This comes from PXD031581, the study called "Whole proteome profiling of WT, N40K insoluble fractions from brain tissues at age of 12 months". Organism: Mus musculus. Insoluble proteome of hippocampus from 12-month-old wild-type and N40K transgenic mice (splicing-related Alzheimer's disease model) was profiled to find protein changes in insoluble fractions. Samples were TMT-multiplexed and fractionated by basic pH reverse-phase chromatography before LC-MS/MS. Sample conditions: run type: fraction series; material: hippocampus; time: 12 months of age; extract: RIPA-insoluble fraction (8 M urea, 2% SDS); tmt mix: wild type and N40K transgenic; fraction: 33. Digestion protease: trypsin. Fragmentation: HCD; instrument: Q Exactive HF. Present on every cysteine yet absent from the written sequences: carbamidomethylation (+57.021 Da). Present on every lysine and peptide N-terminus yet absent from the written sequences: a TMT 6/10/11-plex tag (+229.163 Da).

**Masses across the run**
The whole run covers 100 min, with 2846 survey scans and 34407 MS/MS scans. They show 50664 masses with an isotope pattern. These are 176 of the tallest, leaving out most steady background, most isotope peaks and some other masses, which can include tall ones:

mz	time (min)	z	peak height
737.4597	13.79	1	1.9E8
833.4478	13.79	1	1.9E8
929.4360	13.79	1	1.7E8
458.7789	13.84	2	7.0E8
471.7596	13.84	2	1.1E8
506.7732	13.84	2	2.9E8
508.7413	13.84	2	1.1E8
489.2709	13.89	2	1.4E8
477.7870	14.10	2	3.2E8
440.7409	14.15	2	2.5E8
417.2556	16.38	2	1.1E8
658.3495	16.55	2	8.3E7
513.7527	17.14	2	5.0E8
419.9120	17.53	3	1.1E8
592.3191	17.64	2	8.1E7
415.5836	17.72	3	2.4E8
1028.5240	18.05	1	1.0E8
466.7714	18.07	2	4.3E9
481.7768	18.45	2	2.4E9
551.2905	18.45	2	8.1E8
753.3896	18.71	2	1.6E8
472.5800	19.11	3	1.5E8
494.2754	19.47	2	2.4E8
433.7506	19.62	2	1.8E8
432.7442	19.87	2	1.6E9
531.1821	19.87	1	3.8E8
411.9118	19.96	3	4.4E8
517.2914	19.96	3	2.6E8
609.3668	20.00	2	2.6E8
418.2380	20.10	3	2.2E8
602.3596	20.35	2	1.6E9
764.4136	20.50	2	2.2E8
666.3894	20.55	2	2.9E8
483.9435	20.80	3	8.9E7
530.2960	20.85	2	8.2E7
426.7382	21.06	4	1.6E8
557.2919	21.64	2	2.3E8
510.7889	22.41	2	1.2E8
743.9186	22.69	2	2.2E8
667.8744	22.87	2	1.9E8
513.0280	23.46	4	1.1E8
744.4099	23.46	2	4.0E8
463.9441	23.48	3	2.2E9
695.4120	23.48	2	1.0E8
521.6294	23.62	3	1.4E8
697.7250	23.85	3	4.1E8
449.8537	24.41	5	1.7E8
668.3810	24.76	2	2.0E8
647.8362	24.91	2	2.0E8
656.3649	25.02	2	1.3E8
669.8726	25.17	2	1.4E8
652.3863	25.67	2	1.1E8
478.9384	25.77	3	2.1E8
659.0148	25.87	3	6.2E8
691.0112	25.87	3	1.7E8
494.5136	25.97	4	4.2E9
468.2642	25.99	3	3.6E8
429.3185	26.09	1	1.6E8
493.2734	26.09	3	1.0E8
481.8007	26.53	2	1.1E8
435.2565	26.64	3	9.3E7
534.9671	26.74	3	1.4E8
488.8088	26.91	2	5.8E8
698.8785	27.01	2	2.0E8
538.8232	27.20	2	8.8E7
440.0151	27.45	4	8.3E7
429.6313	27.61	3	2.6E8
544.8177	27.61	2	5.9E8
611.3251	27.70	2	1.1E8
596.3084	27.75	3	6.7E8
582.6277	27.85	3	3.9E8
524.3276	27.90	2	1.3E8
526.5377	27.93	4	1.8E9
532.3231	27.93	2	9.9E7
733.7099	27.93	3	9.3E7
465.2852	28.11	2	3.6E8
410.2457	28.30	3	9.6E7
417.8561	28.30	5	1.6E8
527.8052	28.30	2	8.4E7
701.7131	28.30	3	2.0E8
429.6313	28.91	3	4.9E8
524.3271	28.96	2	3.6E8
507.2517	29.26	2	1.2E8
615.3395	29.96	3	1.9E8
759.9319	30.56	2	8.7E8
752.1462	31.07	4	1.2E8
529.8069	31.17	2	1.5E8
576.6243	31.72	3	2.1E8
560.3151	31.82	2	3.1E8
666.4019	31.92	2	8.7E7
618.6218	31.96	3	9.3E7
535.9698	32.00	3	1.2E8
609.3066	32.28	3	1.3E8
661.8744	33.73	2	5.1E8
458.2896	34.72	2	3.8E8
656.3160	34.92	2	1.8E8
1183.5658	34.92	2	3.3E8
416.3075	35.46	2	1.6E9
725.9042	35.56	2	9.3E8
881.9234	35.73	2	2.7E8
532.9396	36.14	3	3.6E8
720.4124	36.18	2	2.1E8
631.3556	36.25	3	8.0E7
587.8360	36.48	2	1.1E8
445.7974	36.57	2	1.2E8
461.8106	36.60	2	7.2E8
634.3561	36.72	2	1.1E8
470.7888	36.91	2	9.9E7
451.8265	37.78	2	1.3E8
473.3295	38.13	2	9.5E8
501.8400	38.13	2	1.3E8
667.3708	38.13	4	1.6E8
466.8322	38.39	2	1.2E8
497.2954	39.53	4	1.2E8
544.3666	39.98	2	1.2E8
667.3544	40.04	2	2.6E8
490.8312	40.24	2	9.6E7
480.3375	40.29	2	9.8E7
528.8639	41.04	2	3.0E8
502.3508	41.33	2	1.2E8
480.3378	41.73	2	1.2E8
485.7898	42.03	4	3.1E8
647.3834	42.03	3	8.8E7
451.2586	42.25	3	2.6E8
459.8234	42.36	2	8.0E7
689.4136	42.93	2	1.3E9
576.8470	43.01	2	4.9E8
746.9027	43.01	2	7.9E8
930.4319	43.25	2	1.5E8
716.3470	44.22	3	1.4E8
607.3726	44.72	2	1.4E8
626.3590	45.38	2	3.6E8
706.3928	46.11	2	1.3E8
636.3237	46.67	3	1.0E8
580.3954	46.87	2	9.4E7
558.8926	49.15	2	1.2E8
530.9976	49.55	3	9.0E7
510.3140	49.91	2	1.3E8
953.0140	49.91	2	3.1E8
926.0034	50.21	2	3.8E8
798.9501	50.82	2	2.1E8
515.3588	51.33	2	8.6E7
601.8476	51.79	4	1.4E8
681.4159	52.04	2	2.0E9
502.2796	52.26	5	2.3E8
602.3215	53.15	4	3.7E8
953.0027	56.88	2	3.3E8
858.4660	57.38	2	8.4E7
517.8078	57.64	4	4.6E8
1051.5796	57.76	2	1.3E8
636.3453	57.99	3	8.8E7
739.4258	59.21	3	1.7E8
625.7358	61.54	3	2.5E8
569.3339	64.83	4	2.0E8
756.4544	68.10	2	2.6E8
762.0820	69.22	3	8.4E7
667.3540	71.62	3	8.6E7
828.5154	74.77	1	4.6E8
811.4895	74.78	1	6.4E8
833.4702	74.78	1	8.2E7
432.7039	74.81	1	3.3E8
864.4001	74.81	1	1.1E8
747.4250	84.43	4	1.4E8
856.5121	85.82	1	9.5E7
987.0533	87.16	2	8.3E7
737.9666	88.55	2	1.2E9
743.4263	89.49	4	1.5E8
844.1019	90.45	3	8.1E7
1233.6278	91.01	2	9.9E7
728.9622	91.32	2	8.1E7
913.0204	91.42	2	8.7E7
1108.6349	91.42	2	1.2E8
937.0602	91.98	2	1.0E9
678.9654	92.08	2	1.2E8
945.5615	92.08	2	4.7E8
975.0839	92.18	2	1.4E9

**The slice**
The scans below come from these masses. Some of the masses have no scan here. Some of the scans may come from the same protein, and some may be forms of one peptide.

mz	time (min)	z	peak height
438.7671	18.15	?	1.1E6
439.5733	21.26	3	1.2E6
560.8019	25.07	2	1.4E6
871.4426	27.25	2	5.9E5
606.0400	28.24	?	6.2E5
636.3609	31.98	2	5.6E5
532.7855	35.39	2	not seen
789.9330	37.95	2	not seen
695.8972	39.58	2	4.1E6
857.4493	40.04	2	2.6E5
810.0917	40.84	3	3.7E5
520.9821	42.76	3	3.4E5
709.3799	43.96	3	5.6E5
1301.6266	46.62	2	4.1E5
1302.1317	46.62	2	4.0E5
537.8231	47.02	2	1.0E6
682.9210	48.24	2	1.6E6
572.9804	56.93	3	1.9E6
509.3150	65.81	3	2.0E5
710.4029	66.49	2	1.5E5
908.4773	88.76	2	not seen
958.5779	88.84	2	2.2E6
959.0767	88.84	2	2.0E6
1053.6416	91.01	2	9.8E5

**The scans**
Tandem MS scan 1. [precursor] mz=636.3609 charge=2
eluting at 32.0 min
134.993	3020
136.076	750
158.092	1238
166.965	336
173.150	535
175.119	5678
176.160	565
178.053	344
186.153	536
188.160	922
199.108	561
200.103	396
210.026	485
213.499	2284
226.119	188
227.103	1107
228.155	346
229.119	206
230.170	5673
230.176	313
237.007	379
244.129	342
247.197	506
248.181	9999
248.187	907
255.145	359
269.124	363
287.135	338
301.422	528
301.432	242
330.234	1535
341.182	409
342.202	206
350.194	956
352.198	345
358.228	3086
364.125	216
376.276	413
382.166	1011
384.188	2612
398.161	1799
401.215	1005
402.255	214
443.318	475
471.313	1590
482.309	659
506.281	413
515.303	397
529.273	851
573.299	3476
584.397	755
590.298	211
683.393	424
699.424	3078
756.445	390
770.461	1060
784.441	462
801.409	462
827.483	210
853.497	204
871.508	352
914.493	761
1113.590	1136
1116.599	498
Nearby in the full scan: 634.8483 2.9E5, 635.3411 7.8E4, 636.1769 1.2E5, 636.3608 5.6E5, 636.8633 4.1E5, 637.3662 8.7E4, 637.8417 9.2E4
Possible identities:
#1 QIIDATPER (prob. 99%)
Source protein: Calmodulin-binding transcription activator 2 (Camta2, Q80Y50)
Annotated peaks: y1+ 175.119; y3+ 401.215; y5+ 573.299; y7+ 801.409; y8+ 914.493; b1+ 358.228; b2+ 471.313; b3+ 584.397; b4+ 699.424; b5+ 770.461; b6+ 871.508; y1-NH3+ 158.092; y2-NH3+ 287.135; y3-NH3+ 384.188; b6-H2O+ 853.497; a1+ 330.234; a2+ 443.318; internal IID 342.202; intact tag 230.170

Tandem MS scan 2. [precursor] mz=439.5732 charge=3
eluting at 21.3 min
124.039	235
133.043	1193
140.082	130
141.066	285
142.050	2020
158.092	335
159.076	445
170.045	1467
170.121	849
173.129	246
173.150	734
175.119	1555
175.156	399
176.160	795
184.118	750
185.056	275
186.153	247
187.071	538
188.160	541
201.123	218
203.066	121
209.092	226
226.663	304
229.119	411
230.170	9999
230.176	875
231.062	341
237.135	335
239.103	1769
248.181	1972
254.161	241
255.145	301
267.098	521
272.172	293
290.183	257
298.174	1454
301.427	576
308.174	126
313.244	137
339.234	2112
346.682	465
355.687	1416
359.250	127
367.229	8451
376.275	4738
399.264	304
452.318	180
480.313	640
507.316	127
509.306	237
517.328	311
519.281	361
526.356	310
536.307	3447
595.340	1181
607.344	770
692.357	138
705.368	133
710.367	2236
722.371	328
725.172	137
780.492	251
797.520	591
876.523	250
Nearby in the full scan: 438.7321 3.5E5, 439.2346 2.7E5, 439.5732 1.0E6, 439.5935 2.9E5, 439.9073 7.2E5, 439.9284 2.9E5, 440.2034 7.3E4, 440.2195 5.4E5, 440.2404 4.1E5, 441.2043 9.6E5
Possible identities:
#1 HLDDACK (prob. 99%)
Source protein: Ras-specific guanine nucleotide-releasing factor RalGPS1 (Ralgps1, A2AR50)
Annotated peaks: y1+ 376.275; y2+ 536.307; y3+ 607.344; y4+ 722.371; b1+ 367.229; b1++ 184.118; b2+ 480.313; b3+ 595.340; b3++ 298.174; b4+ 710.367; b4++ 355.687; y1-NH3+ 359.250; y2-NH3+ 519.281; b4-H2O+ 692.357; b4-H2O++ 346.682; a1+ 339.234; a2+ 452.318; internal DA-CO 159.076; internal DA 187.071; internal LD-CO 201.123; internal DD-CO 203.066; internal LD 229.119; internal DD 231.062; immonium C(cam) 133.043; intact tag 230.170

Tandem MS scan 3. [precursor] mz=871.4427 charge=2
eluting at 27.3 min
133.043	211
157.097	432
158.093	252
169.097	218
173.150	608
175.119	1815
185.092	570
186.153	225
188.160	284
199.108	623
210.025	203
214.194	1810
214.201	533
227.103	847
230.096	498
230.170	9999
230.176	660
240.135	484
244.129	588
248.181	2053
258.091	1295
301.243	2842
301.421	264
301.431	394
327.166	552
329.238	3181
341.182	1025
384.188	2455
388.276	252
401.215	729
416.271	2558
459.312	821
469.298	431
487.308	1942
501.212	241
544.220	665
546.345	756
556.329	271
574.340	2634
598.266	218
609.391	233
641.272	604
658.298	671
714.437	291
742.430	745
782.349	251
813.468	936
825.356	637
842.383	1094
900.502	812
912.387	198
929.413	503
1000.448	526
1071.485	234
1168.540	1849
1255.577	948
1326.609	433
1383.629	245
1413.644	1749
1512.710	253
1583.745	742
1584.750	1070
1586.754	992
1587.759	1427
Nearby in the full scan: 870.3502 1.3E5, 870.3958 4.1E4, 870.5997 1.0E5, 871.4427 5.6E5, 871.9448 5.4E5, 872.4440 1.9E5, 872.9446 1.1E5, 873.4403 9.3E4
Possible identities:
#1 VSASPAASPSPCPER (prob. 99%)
Source protein: Centriole and centriolar satellite protein OFD1 (Ofd1, Q80Z25)
Annotated peaks: y1+ 175.119; y3+ 401.215; y5+ 658.298; y7+ 842.383; y8+ 929.413; y9+ 1000.448; y10+ 1071.485; y11+ 1168.540; y12+ 1255.577; y13+ 1326.609; y14+ 1413.644; b1+ 329.238; b2+ 416.271; b3+ 487.308; b4+ 574.340; b6+ 742.430; b7+ 813.468; b8+ 900.502; y1-NH3+ 158.093; y3-NH3+ 384.188; y4-NH3+ 544.220; y5-NH3+ 641.272; y7-NH3+ 825.356; y8-NH3+ 912.387; b3-H2O+ 469.298; b4-H2O+ 556.329; a1+ 301.243; a2+ 388.276; a3+ 459.312; a4+ 546.345; a6+ 714.437; internal SP-CO 157.097; internal PA 169.097; internal SP 185.092; internal PE-CO 199.108; internal PE 227.103; internal PC-CO 230.096; internal PAA 240.135; internal PC 258.091; internal ASPA 327.166; immonium C(cam) 133.043; intact tag 230.170

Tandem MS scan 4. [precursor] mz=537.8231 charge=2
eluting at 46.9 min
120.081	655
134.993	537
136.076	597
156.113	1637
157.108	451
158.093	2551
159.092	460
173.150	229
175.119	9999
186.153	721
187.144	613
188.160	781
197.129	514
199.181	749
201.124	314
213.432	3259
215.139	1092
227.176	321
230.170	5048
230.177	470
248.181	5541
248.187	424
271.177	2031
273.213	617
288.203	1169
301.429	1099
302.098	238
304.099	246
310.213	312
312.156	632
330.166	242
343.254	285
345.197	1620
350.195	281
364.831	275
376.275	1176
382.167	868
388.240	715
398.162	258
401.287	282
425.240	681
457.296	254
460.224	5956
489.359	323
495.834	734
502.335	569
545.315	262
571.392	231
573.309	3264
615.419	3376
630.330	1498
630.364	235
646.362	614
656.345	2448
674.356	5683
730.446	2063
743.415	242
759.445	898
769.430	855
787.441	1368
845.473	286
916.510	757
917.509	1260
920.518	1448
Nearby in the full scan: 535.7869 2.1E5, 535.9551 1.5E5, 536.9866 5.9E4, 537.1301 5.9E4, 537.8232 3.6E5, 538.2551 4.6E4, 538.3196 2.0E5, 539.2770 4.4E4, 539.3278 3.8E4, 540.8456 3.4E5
Possible identities:
#1 DDITLLR (prob. 99%)
Source protein: Early endosome antigen 1 (Eea1, Q8BL66)
Annotated peaks: y1+ 175.119; y2+ 288.203; y3+ 401.287; y4+ 502.335; y5+ 615.419; y6+ 730.446; b1+ 345.197; b2+ 460.224; b3+ 573.309; b4+ 674.356; b5+ 787.441; y1-H2O+ 157.108; y1-NH3+ 158.093; y2-NH3+ 271.177; b4-H2O+ 656.345; b5-H2O+ 769.430; a3+ 545.315; a4+ 646.362; a5+ 759.445; internal IT-CO 187.144; internal IT-H2O 197.129; internal LL-CO 199.181; internal IT 215.139; internal LL 227.176; internal DIT-H2O 312.156; internal DIT 330.166; intact tag 230.170

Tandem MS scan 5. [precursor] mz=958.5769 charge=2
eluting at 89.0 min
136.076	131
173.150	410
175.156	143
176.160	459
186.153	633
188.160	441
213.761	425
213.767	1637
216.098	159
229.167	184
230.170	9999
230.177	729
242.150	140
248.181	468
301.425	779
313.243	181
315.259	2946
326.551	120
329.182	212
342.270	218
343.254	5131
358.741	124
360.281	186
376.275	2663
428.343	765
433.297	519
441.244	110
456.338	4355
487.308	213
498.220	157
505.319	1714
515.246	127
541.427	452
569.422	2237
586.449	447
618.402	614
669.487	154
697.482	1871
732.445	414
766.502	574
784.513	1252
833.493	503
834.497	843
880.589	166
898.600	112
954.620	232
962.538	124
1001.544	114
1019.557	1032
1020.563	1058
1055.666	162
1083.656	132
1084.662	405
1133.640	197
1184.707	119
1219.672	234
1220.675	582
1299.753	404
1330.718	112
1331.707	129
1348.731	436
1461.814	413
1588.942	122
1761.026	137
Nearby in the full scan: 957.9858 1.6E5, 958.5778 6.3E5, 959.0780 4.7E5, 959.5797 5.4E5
Possible identities:
#1 LLLQSIGETNIEK (prob. 99%)
Source protein: Zinc finger CCHC domain-containing protein 10 (Zcchc10, Q9CX48)
Annotated peaks: y1+ 376.275; y2+ 505.319; y3+ 618.402; y4+ 732.445; y5+ 833.493; y6+ 962.538; y7+ 1019.557; y9+ 1219.672; b1+ 343.254; b2+ 456.338; b3+ 569.422; b4+ 697.482; b5+ 784.513; b7+ 954.620; b8+ 1083.656; b9+ 1184.707; y2-H2O+ 487.308; y7-H2O+ 1001.544; b5-H2O+ 766.502; a1+ 315.259; a2+ 428.343; a3+ 541.427; a4+ 669.487; a8+ 1055.666; internal QS 216.098; internal LQ 242.150; internal LQS 329.182; intact tag 230.170; y7+ isotope 1020.563

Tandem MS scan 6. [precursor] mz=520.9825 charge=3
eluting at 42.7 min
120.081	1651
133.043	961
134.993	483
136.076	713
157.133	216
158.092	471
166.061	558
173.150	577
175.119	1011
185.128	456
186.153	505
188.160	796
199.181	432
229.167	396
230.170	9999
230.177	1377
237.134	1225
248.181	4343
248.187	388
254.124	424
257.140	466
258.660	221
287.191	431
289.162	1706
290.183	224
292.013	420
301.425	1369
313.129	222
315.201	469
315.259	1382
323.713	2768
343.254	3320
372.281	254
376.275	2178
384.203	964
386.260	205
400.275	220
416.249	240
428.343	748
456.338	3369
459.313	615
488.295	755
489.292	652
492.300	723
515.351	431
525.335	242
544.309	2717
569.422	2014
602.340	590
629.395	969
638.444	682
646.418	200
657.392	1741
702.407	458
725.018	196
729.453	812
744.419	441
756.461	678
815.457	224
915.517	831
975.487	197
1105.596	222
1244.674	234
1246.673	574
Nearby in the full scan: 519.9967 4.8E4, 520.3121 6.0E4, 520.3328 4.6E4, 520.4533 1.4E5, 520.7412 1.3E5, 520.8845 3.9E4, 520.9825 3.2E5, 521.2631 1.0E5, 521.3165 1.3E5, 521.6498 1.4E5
Possible identities:
#1 LILCADNRK (prob. 99%)
Source protein: Diacylglycerol kinase delta (Dgkd, E9PUQ8)
Annotated peaks: y1+ 376.275; y3+ 646.418; y3++ 323.713; y7+ 1105.596; b1+ 343.254; b2+ 456.338; b3+ 569.422; b4+ 729.453; b6+ 915.517; y2-NH3+ 515.351; y3-NH3+ 629.395; y3-NH3++ 315.201; y4-NH3+ 744.419; y5-NH3+ 815.457; y6-NH3+ 975.487; a1+ 315.259; a2+ 428.343; immonium C(cam) 133.043; intact tag 230.170

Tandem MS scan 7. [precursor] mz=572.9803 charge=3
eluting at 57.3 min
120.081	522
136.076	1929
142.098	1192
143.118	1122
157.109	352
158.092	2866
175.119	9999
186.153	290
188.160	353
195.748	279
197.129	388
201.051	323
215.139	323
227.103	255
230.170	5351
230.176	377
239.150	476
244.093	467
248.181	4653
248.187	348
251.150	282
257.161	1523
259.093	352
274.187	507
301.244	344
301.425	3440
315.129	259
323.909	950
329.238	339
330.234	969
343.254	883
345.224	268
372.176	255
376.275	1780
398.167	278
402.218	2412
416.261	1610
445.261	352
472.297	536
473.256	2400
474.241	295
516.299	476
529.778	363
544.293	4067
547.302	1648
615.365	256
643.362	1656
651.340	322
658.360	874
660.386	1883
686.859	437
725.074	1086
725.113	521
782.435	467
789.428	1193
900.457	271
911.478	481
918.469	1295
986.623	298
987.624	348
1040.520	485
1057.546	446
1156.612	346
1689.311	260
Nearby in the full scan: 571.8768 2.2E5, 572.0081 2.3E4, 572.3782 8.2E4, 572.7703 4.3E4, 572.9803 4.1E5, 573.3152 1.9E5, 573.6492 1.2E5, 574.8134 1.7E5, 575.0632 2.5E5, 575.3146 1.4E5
Possible identities:
#1 GDAAVREELMAAVR (prob. 99%)
Source protein: 26S proteasome non-ATPase regulatory subunit 6 (Psmd6, Q99JI4)
Annotated peaks: y1+ 175.119; y2+ 274.187; y3+ 345.224; y4+ 416.261; y5+ 547.302; y6+ 660.386; y7+ 789.428; y8+ 918.469; y12++ 658.360; b2+ 402.218; b3+ 473.256; b4+ 544.293; b5+ 643.362; b8+ 1057.546; b10++ 651.340; b11++ 686.859; y1-H2O+ 157.109; y1-NH3+ 158.092; y2-NH3+ 257.161; y8-H2O+ 900.457; y10-NH3+ 1156.612; b6-NH3+ 782.435; b7-NH3+ 911.478; b8-NH3+ 1040.520; a3+ 445.261; a4+ 516.299; a5+ 615.365; internal EE 259.093; internal EEL 372.176; intact tag 230.170

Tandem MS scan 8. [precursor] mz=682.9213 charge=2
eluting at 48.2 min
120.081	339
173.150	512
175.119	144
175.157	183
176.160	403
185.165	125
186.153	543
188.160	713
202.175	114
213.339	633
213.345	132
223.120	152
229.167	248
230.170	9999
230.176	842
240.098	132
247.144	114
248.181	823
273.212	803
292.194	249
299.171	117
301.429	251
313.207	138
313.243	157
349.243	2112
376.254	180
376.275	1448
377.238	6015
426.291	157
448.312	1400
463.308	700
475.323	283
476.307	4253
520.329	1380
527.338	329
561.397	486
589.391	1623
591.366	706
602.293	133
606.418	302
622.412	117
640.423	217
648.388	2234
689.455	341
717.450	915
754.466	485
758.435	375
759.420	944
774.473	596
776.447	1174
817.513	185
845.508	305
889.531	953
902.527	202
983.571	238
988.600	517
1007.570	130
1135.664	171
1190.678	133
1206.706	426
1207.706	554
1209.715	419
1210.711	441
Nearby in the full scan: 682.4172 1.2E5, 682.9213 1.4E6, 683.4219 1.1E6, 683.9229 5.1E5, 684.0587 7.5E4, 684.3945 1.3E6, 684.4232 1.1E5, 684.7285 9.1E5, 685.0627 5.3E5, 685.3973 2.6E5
Possible identities:
#1 FVIQGAGSK (prob. 99%)
Source protein: Stalled ribosome sensor GCN1 (Gcn1, E9PVA8)
Annotated peaks: y1+ 376.275; y2+ 463.308; y3+ 520.329; y4+ 591.366; y5+ 648.388; y6+ 776.447; y7+ 889.531; y8+ 988.600; b1+ 377.238; b2+ 476.307; b3+ 589.391; b4+ 717.450; b5+ 774.473; b6+ 845.508; b7+ 902.527; y6-H2O+ 758.435; y6-NH3+ 759.420; a1+ 349.243; a2+ 448.312; a3+ 561.397; a4+ 689.455; a6+ 817.513; internal IQG 299.171; immonium F 120.081; intact tag 230.170

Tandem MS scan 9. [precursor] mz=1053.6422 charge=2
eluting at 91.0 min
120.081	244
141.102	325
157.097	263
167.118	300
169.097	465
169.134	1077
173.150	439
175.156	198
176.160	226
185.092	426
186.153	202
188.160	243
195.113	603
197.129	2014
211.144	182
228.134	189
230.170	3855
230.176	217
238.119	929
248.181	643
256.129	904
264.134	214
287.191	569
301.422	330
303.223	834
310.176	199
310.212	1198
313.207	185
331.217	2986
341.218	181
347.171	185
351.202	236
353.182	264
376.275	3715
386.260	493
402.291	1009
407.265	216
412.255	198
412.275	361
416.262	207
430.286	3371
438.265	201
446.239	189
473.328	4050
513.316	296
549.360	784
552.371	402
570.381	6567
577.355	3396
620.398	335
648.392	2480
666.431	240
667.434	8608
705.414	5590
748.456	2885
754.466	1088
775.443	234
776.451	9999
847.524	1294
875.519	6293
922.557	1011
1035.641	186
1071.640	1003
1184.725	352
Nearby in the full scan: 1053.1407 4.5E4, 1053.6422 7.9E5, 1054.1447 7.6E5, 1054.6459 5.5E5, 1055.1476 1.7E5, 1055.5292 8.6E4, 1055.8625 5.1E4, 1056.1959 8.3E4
Possible identities:
#1 TVFAGAVPVLPASPPPK (prob. 99%)
Source protein: Epidermal growth factor receptor substrate 15-like 1 (Eps15l1, Q60902)
Annotated peaks: y1+ 376.275; y2+ 473.328; y3+ 570.381; y4+ 667.434; y5+ 754.466; y7+ 922.557; y8+ 1035.641; b1+ 331.217; b2+ 430.286; b3+ 577.355; b4+ 648.392; b5+ 705.414; b6+ 776.451; b7+ 875.519; b9+ 1071.640; b10+ 1184.725; y3-H2O+ 552.371; b2-H2O+ 412.275; a1+ 303.223; a2+ 402.291; a3+ 549.360; a4+ 620.398; a6+ 748.456; a7+ 847.524; internal PA-CO 141.102; internal SP-CO 157.097; internal PP-CO 167.118; internal PA 169.097; internal VP-CO 169.134; internal SP 185.092; internal PP 195.113; internal VP 197.129; internal LP 211.144; internal GAV 228.134; internal PAS-H2O 238.119; internal PAS 256.129; internal PVL 310.212; internal FAGA 347.171; internal PASP 353.182; internal PVLP 407.265; immonium F 120.081; intact tag 230.170

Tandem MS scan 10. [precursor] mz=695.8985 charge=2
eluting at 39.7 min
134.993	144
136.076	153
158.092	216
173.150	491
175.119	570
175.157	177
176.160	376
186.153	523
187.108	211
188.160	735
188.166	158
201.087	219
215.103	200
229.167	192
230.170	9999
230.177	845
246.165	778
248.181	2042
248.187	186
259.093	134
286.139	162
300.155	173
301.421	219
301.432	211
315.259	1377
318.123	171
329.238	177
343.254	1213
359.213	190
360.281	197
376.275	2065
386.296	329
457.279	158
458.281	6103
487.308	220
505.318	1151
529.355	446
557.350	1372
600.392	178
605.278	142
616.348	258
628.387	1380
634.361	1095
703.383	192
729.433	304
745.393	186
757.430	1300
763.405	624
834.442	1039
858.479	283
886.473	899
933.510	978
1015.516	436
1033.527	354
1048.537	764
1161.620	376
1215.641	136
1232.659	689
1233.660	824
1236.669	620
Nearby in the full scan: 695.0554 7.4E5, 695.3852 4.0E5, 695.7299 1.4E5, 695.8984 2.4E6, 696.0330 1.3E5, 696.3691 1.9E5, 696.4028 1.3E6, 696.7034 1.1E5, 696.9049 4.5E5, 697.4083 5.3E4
Possible identities:
#1 IDVAEEEK (prob. 99%)
Source protein: Troponin I, fast skeletal muscle (Tnni2, P13412)
Annotated peaks: y1+ 376.275; y2+ 505.318; y3+ 634.361; y4+ 763.405; y5+ 834.442; y6+ 933.510; y7+ 1048.537; b1+ 343.254; b2+ 458.281; b3+ 557.350; b4+ 628.387; b5+ 757.430; b6+ 886.473; b7+ 1015.516; y2-H2O+ 487.308; y3-H2O+ 616.348; y4-H2O+ 745.393; a1+ 315.259; a3+ 529.355; a4+ 600.392; a5+ 729.433; a6+ 858.479; internal DV-CO 187.108; internal AE 201.087; internal DV 215.103; internal EE 259.093; internal DVA 286.139; internal VAE 300.155; intact tag 230.170

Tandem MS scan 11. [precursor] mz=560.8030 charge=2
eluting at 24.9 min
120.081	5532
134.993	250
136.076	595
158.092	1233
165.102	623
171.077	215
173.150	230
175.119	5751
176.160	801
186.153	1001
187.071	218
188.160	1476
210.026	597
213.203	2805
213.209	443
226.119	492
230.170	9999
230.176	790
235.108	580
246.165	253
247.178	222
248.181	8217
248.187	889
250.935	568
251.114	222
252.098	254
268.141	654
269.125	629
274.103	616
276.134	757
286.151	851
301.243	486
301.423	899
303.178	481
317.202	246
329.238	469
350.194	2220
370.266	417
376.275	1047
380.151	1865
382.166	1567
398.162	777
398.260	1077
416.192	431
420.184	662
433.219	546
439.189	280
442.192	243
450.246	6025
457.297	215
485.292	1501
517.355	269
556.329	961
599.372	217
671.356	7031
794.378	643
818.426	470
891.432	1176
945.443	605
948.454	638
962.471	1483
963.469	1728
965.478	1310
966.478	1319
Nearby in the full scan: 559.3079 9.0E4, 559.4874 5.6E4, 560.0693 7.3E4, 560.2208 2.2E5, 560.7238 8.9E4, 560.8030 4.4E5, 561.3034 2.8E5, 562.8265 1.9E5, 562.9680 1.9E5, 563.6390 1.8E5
Possible identities:
#1 PASADFQR (prob. 99%)
Source protein: Immunoglobulin-binding protein 1 (Igbp1, Q61249)
Annotated peaks: y1+ 175.119; y2+ 303.178; y3+ 450.246; y7+ 794.378; b2+ 398.260; b3+ 485.292; b4+ 556.329; b5+ 671.356; b6+ 818.426; y1-NH3+ 158.092; y2-NH3+ 286.151; y3-NH3+ 433.219; a2+ 370.266; a3+ 457.297; internal SAD 274.103; immonium F 120.081; intact tag 230.170

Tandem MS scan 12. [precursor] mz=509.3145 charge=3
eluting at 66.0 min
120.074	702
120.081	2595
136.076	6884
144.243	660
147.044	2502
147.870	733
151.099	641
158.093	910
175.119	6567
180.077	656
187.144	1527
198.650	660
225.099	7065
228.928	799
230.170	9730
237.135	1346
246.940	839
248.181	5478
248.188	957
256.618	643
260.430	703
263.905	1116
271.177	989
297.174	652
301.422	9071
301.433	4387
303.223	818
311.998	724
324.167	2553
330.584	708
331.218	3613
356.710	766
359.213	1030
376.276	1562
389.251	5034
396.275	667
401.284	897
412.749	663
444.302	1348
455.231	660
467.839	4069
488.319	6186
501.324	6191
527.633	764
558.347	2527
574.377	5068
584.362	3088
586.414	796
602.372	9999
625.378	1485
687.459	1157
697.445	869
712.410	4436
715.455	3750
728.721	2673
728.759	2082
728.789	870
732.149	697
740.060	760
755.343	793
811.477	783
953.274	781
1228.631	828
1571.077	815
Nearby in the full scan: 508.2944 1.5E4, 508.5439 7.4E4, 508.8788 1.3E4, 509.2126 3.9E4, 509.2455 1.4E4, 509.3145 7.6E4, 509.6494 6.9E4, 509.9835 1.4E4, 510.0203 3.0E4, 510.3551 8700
Possible identities:
#1 TLGTLVSHVTLR (prob. 99%)
Source protein: Stalled ribosome sensor GCN1 (Gcn1, E9PVA8)
Annotated peaks: y1+ 175.119; y3+ 389.251; y4+ 488.319; y5+ 625.378; y6+ 712.410; y6++ 356.710; y7+ 811.477; b1+ 331.218; b2+ 444.302; b3+ 501.324; b4+ 602.372; b5+ 715.455; y1-NH3+ 158.093; y2-NH3+ 271.177; b4-H2O+ 584.362; b5-H2O+ 697.445; a1+ 303.223; a4+ 574.377; a5+ 687.459; internal VSH 324.167; intact tag 230.170

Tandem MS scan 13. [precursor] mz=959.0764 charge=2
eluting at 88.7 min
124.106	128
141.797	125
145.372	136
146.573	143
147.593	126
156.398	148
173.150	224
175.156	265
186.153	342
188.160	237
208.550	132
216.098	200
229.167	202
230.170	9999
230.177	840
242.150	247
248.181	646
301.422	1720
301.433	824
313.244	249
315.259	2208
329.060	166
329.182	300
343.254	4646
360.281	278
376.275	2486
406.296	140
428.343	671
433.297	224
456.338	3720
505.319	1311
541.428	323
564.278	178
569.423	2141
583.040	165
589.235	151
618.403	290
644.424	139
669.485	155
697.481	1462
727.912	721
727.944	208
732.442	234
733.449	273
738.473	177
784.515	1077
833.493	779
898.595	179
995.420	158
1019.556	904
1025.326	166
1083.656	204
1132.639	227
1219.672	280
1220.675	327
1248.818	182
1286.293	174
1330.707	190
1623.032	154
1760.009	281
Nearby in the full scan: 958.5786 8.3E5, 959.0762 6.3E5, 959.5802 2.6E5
Possible identities:
#1 LLLQSIGETNIEK with an M+1 precursor (prob. 99%)
Source protein: Zinc finger CCHC domain-containing protein 10 (Zcchc10, Q9CX48)
Annotated peaks: y1+ 376.275; y2+ 505.319; y3+ 618.403; y4+ 732.442; y5+ 833.493; y7+ 1019.556; y8+ 1132.639; y9+ 1219.672; b1+ 343.254; b2+ 456.338; b3+ 569.423; b4+ 697.481; b5+ 784.515; b8+ 1083.656; y10-NH3+ 1330.707; a1+ 315.259; a2+ 428.343; a3+ 541.428; a4+ 669.485; internal QS 216.098; internal LQ 242.150; internal LQS 329.182; intact tag 230.170; y4+ isotope 733.449; y9+ isotope 1220.675

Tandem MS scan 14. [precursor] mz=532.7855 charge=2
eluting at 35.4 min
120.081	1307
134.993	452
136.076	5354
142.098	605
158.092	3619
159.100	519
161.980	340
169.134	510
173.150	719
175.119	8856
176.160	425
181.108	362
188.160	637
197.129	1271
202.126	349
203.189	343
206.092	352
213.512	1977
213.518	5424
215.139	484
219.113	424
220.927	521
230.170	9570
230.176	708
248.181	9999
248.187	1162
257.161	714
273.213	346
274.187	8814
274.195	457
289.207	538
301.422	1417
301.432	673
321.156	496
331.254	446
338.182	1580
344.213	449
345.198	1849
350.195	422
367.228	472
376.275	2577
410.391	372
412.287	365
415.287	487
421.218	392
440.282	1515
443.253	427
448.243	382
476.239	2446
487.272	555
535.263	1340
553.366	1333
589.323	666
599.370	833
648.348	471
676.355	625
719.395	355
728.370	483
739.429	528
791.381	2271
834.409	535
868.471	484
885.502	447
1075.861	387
Possible identities:
#1 DMLSDVR (prob. 98%)
Source protein: Epidermal growth factor receptor substrate 15-like 1 (Eps15l1, Q60902)
Annotated peaks: y1+ 175.119; y2+ 274.187; b1+ 345.198; b2+ 476.239; b3+ 589.323; b4+ 676.355; b5+ 791.381; y1-NH3+ 158.092; y2-NH3+ 257.161; a2+ 448.243; intact tag 230.170

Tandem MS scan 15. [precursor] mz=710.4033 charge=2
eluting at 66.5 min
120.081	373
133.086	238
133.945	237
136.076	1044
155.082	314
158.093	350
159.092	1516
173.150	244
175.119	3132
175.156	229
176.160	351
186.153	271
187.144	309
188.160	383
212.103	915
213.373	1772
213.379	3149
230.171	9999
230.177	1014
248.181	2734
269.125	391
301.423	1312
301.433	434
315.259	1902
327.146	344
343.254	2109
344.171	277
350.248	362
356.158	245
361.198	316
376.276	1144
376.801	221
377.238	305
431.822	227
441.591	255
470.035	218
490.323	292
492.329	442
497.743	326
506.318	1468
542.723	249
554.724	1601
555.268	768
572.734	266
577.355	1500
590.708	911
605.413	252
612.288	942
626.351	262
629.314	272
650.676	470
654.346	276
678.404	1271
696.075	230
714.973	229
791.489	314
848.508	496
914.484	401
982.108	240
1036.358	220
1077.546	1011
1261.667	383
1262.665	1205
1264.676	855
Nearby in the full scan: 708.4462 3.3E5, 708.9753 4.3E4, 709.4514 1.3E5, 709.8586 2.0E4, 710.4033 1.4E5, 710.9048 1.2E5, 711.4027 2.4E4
Possible identities:
#1 LYATLGPNWR (prob. 99%)
Source protein: Ras-specific guanine nucleotide-releasing factor RalGPS1 (Ralgps1, A2AR50)
Annotated peaks: y1+ 175.119; y2+ 361.198; y5+ 629.314; y8+ 914.484; y9+ 1077.546; b1+ 343.254; b2+ 506.318; b3+ 577.355; b4+ 678.404; b5+ 791.489; b6+ 848.508; y1-NH3+ 158.093; y2-NH3+ 344.171; y4-NH3+ 555.268; y5-NH3+ 612.288; a1+ 315.259; internal GPN 269.125; immonium Y 136.076; immonium W 159.092; intact tag 230.171

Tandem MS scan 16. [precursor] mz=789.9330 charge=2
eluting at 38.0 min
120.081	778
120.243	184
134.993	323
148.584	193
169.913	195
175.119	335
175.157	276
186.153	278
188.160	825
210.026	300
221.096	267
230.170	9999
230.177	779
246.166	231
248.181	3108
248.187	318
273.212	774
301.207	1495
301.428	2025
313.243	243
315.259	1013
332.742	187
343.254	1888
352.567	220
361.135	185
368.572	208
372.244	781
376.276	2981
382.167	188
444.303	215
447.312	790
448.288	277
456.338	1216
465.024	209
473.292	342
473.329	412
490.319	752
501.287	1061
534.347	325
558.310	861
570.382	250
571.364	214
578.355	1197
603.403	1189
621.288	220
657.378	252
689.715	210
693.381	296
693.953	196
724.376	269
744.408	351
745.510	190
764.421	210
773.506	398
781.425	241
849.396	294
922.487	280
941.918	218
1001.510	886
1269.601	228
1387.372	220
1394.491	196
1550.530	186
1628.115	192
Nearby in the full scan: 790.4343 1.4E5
Possible identities:
#1 AAEGVSAADMAK (prob. 99%)
Source protein: RNA-binding protein 28 (Rbm28, Q8CGC6)
Annotated peaks: y1+ 376.276; y2+ 447.312; y3+ 578.355; y4+ 693.381; y5+ 764.421; y7+ 922.487; b1+ 301.207; b2+ 372.244; b3+ 501.287; b4+ 558.310; b5+ 657.378; b6+ 744.408; b9+ 1001.510; a1+ 273.212; a3+ 473.292; precursor-NH3++ 781.425; intact tag 230.170

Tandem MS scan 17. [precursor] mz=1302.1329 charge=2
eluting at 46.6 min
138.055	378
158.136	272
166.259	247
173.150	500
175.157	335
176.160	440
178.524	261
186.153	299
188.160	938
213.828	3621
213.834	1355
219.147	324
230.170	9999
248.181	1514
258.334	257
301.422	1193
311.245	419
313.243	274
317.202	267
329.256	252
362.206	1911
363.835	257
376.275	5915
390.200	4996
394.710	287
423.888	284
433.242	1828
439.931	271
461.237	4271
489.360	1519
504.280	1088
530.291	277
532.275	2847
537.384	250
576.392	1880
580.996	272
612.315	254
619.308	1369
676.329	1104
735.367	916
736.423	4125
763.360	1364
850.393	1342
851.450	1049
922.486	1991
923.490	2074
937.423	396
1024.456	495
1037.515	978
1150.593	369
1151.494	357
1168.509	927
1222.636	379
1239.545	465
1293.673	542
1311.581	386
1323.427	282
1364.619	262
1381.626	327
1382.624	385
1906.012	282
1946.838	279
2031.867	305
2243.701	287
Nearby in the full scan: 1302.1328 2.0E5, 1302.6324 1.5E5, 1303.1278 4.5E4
Possible identities:
#1 CAASGSSSSGSAAAALDADCSLK with an M+1 precursor (prob. 99%)
Source protein: Lysophosphatidylserine lipase ABHD12 (Abhd12, Q99LR1)
Annotated peaks: y1+ 376.275; y2+ 489.360; y3+ 576.392; y4+ 736.423; y5+ 851.450; y6+ 922.486; y7+ 1037.515; y8+ 1150.593; b1+ 390.200; b2+ 461.237; b3+ 532.275; b4+ 619.308; b5+ 676.329; b6+ 763.360; b7+ 850.393; b8+ 937.423; b9+ 1024.456; b11+ 1168.509; b12+ 1239.545; b14+ 1381.626; a1+ 362.206; a2+ 433.242; a3+ 504.280; a6+ 735.367; intact tag 230.170; y6+ isotope 923.490; b14+ isotope 1382.624

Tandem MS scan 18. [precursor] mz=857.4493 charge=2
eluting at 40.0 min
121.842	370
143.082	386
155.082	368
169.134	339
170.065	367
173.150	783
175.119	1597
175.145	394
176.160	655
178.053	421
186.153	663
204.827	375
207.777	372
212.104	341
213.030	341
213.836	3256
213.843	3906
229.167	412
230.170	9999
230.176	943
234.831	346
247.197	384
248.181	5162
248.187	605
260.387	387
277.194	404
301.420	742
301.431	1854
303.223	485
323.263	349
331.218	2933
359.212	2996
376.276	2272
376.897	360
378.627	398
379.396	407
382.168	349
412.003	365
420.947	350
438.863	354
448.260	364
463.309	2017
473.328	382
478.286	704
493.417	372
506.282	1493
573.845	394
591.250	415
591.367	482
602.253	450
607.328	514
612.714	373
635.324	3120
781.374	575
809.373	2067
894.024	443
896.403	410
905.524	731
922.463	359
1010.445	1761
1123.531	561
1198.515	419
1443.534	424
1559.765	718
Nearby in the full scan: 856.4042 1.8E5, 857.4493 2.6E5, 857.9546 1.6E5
Possible identities: unidentified

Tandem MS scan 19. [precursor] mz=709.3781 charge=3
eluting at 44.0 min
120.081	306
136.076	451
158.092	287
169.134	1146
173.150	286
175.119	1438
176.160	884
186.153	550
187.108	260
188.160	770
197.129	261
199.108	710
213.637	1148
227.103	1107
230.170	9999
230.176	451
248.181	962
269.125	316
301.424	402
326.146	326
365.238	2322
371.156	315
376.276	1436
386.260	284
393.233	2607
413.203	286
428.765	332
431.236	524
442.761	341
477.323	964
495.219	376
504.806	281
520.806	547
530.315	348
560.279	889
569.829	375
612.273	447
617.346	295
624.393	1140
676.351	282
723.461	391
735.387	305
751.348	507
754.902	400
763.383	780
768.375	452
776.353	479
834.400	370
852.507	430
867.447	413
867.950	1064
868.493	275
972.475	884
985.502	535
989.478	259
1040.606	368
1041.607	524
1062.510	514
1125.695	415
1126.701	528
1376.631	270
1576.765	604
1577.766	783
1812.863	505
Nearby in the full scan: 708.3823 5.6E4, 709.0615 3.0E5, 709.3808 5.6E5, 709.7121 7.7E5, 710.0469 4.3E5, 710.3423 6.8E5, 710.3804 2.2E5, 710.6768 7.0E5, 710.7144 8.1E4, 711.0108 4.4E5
Possible identities:
#1 YPEGSPEEREVFTK (prob. 99%)
Source protein: Protein-glutamine gamma-glutamyltransferase 2 (Tgm2, P21981)
Annotated peaks: y1+ 376.276; y2+ 477.323; y3+ 624.393; y4+ 723.461; y5+ 852.507; y6++ 504.806; y13++ 867.447; b1+ 393.233; b4+ 676.351; b5+ 763.383; b7+ 989.478; a1+ 365.238; a5+ 735.387; internal PEGS 371.156; immonium F 120.081; immonium Y 136.076; intact tag 230.170
Likely interfering peptide: QRELQVGIPVTDEAGQR, charge 3, m/z 709.06; its peaks: y1+ 175.119; y4+ 431.236; y5+ 560.279; y7+ 776.353; y9+ 972.475; b7+ 1040.606

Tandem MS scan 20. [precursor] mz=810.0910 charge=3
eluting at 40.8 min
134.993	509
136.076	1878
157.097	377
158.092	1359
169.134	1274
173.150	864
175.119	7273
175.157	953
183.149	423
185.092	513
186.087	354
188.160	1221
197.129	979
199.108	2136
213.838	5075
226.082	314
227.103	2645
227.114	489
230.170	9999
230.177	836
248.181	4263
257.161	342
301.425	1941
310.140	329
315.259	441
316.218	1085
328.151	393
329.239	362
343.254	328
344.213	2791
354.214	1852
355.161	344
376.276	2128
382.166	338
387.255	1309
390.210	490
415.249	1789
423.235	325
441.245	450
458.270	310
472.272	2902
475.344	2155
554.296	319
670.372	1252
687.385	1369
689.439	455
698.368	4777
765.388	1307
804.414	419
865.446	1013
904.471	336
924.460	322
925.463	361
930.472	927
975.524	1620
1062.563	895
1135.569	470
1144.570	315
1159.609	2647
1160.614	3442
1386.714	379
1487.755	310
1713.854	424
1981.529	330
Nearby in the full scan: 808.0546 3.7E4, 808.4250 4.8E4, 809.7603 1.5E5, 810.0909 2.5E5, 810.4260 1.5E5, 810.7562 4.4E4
Possible identities:
#1 NAGPEPETSRPSPLGSYSPVR with an M+1 precursor (prob. 99%)
Source protein: AP-4 complex accessory subunit RUSC2 (Rusc2, Q80U22)
Annotated peaks: y1+ 175.119; y4+ 458.270; y7+ 765.388; y9+ 975.524; y10+ 1062.563; y11+ 1159.609; y16++ 865.446; b1+ 344.213; b2+ 415.249; b3+ 472.272; b5+ 698.368; b7+ 924.460; y1-NH3+ 158.092; y2-NH3+ 257.161; y3-NH3+ 354.214; y4-NH3+ 441.245; a1+ 316.218; a2+ 387.255; a5+ 670.372; internal PET-H2O 310.140; internal PET 328.151; internal AGPE 355.161; immonium Y 136.076; intact tag 230.170; b7+ isotope 925.463; y11+ isotope 1160.614

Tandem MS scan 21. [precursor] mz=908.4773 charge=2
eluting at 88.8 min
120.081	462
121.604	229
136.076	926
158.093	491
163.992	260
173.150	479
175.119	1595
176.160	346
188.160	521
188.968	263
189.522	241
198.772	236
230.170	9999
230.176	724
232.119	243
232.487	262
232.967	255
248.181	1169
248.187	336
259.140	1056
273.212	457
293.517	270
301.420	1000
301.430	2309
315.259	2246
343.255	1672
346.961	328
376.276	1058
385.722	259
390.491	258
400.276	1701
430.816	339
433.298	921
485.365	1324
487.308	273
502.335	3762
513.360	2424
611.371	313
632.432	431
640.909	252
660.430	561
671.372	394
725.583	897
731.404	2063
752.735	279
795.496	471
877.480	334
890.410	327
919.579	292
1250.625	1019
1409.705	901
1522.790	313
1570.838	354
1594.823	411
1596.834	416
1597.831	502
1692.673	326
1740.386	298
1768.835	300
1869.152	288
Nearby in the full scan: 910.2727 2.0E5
Possible identities:
#1 IGLFYM[Oxidation]DNDLITR (prob. 99%)
Source protein: 26S proteasome non-ATPase regulatory subunit 6 (Psmd6, Q99JI4)
Annotated peaks: y1+ 175.119; y4+ 502.335; y6+ 731.404; b1+ 343.255; b2+ 400.276; b3+ 513.360; b4+ 660.430; y1-NH3+ 158.093; y2-NH3+ 259.140; b9-CH4SO+ 1250.625; b10-H2O+ 1409.705; b11-H2O+ 1522.790; a1+ 315.259; a3+ 485.365; a4+ 632.432; immonium F 120.081; immonium Y 136.076; intact tag 230.170

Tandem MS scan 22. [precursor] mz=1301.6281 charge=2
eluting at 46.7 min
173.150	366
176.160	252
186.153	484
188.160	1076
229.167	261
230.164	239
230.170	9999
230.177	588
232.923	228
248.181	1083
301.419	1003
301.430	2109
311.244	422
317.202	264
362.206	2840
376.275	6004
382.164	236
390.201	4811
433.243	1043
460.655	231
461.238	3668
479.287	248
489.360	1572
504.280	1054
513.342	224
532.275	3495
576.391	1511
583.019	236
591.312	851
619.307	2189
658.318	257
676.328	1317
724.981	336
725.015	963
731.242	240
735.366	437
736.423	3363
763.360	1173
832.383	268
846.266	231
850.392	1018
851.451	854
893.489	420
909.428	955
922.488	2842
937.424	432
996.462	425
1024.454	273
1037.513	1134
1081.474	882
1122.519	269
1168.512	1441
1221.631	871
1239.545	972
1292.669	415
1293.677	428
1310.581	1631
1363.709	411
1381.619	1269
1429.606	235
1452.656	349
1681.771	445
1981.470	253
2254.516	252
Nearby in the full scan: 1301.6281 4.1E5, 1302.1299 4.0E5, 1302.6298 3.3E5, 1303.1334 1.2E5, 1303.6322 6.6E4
Possible identities:
#1 CAASGSSSSGSAAAALDADCSLK (prob. 99%)
Source protein: Lysophosphatidylserine lipase ABHD12 (Abhd12, Q99LR1)
Annotated peaks: y1+ 376.275; y2+ 489.360; y3+ 576.391; y4+ 736.423; y5+ 851.451; y6+ 922.488; y7+ 1037.513; y9+ 1221.631; y10+ 1292.669; y11+ 1363.709; b1+ 390.201; b2+ 461.238; b3+ 532.275; b4+ 619.307; b5+ 676.328; b6+ 763.360; b7+ 850.392; b8+ 937.424; b9+ 1024.454; b10+ 1081.474; b11+ 1168.512; b12+ 1239.545; b13+ 1310.581; b14+ 1381.619; b15+ 1452.656; b5-H2O+ 658.318; b7-H2O+ 832.383; a1+ 362.206; a2+ 433.243; a3+ 504.280; a4+ 591.312; a6+ 735.366; a8+ 909.428; a9+ 996.462; intact tag 230.170; y10+ isotope 1293.677

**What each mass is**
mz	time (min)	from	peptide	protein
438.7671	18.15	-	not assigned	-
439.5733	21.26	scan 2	HLDDACK	Ralgps1
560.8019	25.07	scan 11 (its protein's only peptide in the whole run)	PASADFQR	Igbp1 (rests on one peptide)
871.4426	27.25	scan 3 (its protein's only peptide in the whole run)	VSASPAASPSPCPER	Ofd1 (rests on one peptide)
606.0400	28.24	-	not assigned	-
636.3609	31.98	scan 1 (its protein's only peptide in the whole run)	QIIDATPER	Camta2 (rests on one peptide)
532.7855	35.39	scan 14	DMLSDVR	Eps15l1
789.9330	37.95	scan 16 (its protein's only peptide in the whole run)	AAEGVSAADMAK	Rbm28 (rests on one peptide)
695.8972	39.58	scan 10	IDVAEEEK	Tnni2
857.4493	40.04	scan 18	not assigned	-
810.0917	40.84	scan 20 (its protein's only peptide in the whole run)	NAGPEPETSRPSPLGSYSPVR with an M+1 precursor	Rusc2 (rests on one peptide)
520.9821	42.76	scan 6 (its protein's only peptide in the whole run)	LILCADNRK	Dgkd (rests on one peptide)
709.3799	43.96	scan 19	YPEGSPEEREVFTK	Tgm2
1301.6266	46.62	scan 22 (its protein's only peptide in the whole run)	CAASGSSSSGSAAAALDADCSLK	Abhd12 (rests on one peptide)
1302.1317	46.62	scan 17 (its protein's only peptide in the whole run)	CAASGSSSSGSAAAALDADCSLK with an M+1 precursor	Abhd12 (rests on one peptide)
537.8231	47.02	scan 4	DDITLLR	Eea1
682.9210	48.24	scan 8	FVIQGAGSK	Gcn1
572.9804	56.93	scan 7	GDAAVREELMAAVR	Psmd6
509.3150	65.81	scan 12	TLGTLVSHVTLR	Gcn1
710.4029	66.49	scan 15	LYATLGPNWR	Ralgps1
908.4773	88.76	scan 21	IGLFYM[Oxidation]DNDLITR	Psmd6
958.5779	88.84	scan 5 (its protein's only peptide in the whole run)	LLLQSIGETNIEK	Zcchc10 (rests on one peptide)
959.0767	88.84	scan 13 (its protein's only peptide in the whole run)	LLLQSIGETNIEK with an M+1 precursor	Zcchc10 (rests on one peptide)
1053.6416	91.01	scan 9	TVFAGAVPVLPASPPPK	Eps15l1

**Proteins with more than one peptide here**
- Scans 2 and 15: 2 peptides of Ras-specific guanine nucleotide-releasing factor RalGPS1 (Ralgps1, A2AR50). These scans cover residues 420-429 and 565-571 of its 585 residues.
- Scans 7 and 21: 2 peptides of 26S proteasome non-ATPase regulatory subunit 6 (Psmd6, Q99JI4). These scans cover residues 33-46 and 147-159 of its 389 residues.
- Scans 8 and 12: 2 peptides of Stalled ribosome sensor GCN1 (Gcn1, E9PVA8). These scans cover residues 915-926 and 2410-2418 of its 2671 residues.
- Scans 9 and 14: 2 peptides of Epidermal growth factor receptor substrate 15-like 1 (Eps15l1, Q60902). These scans cover residues 217-233 and 459-465 of its 907 residues.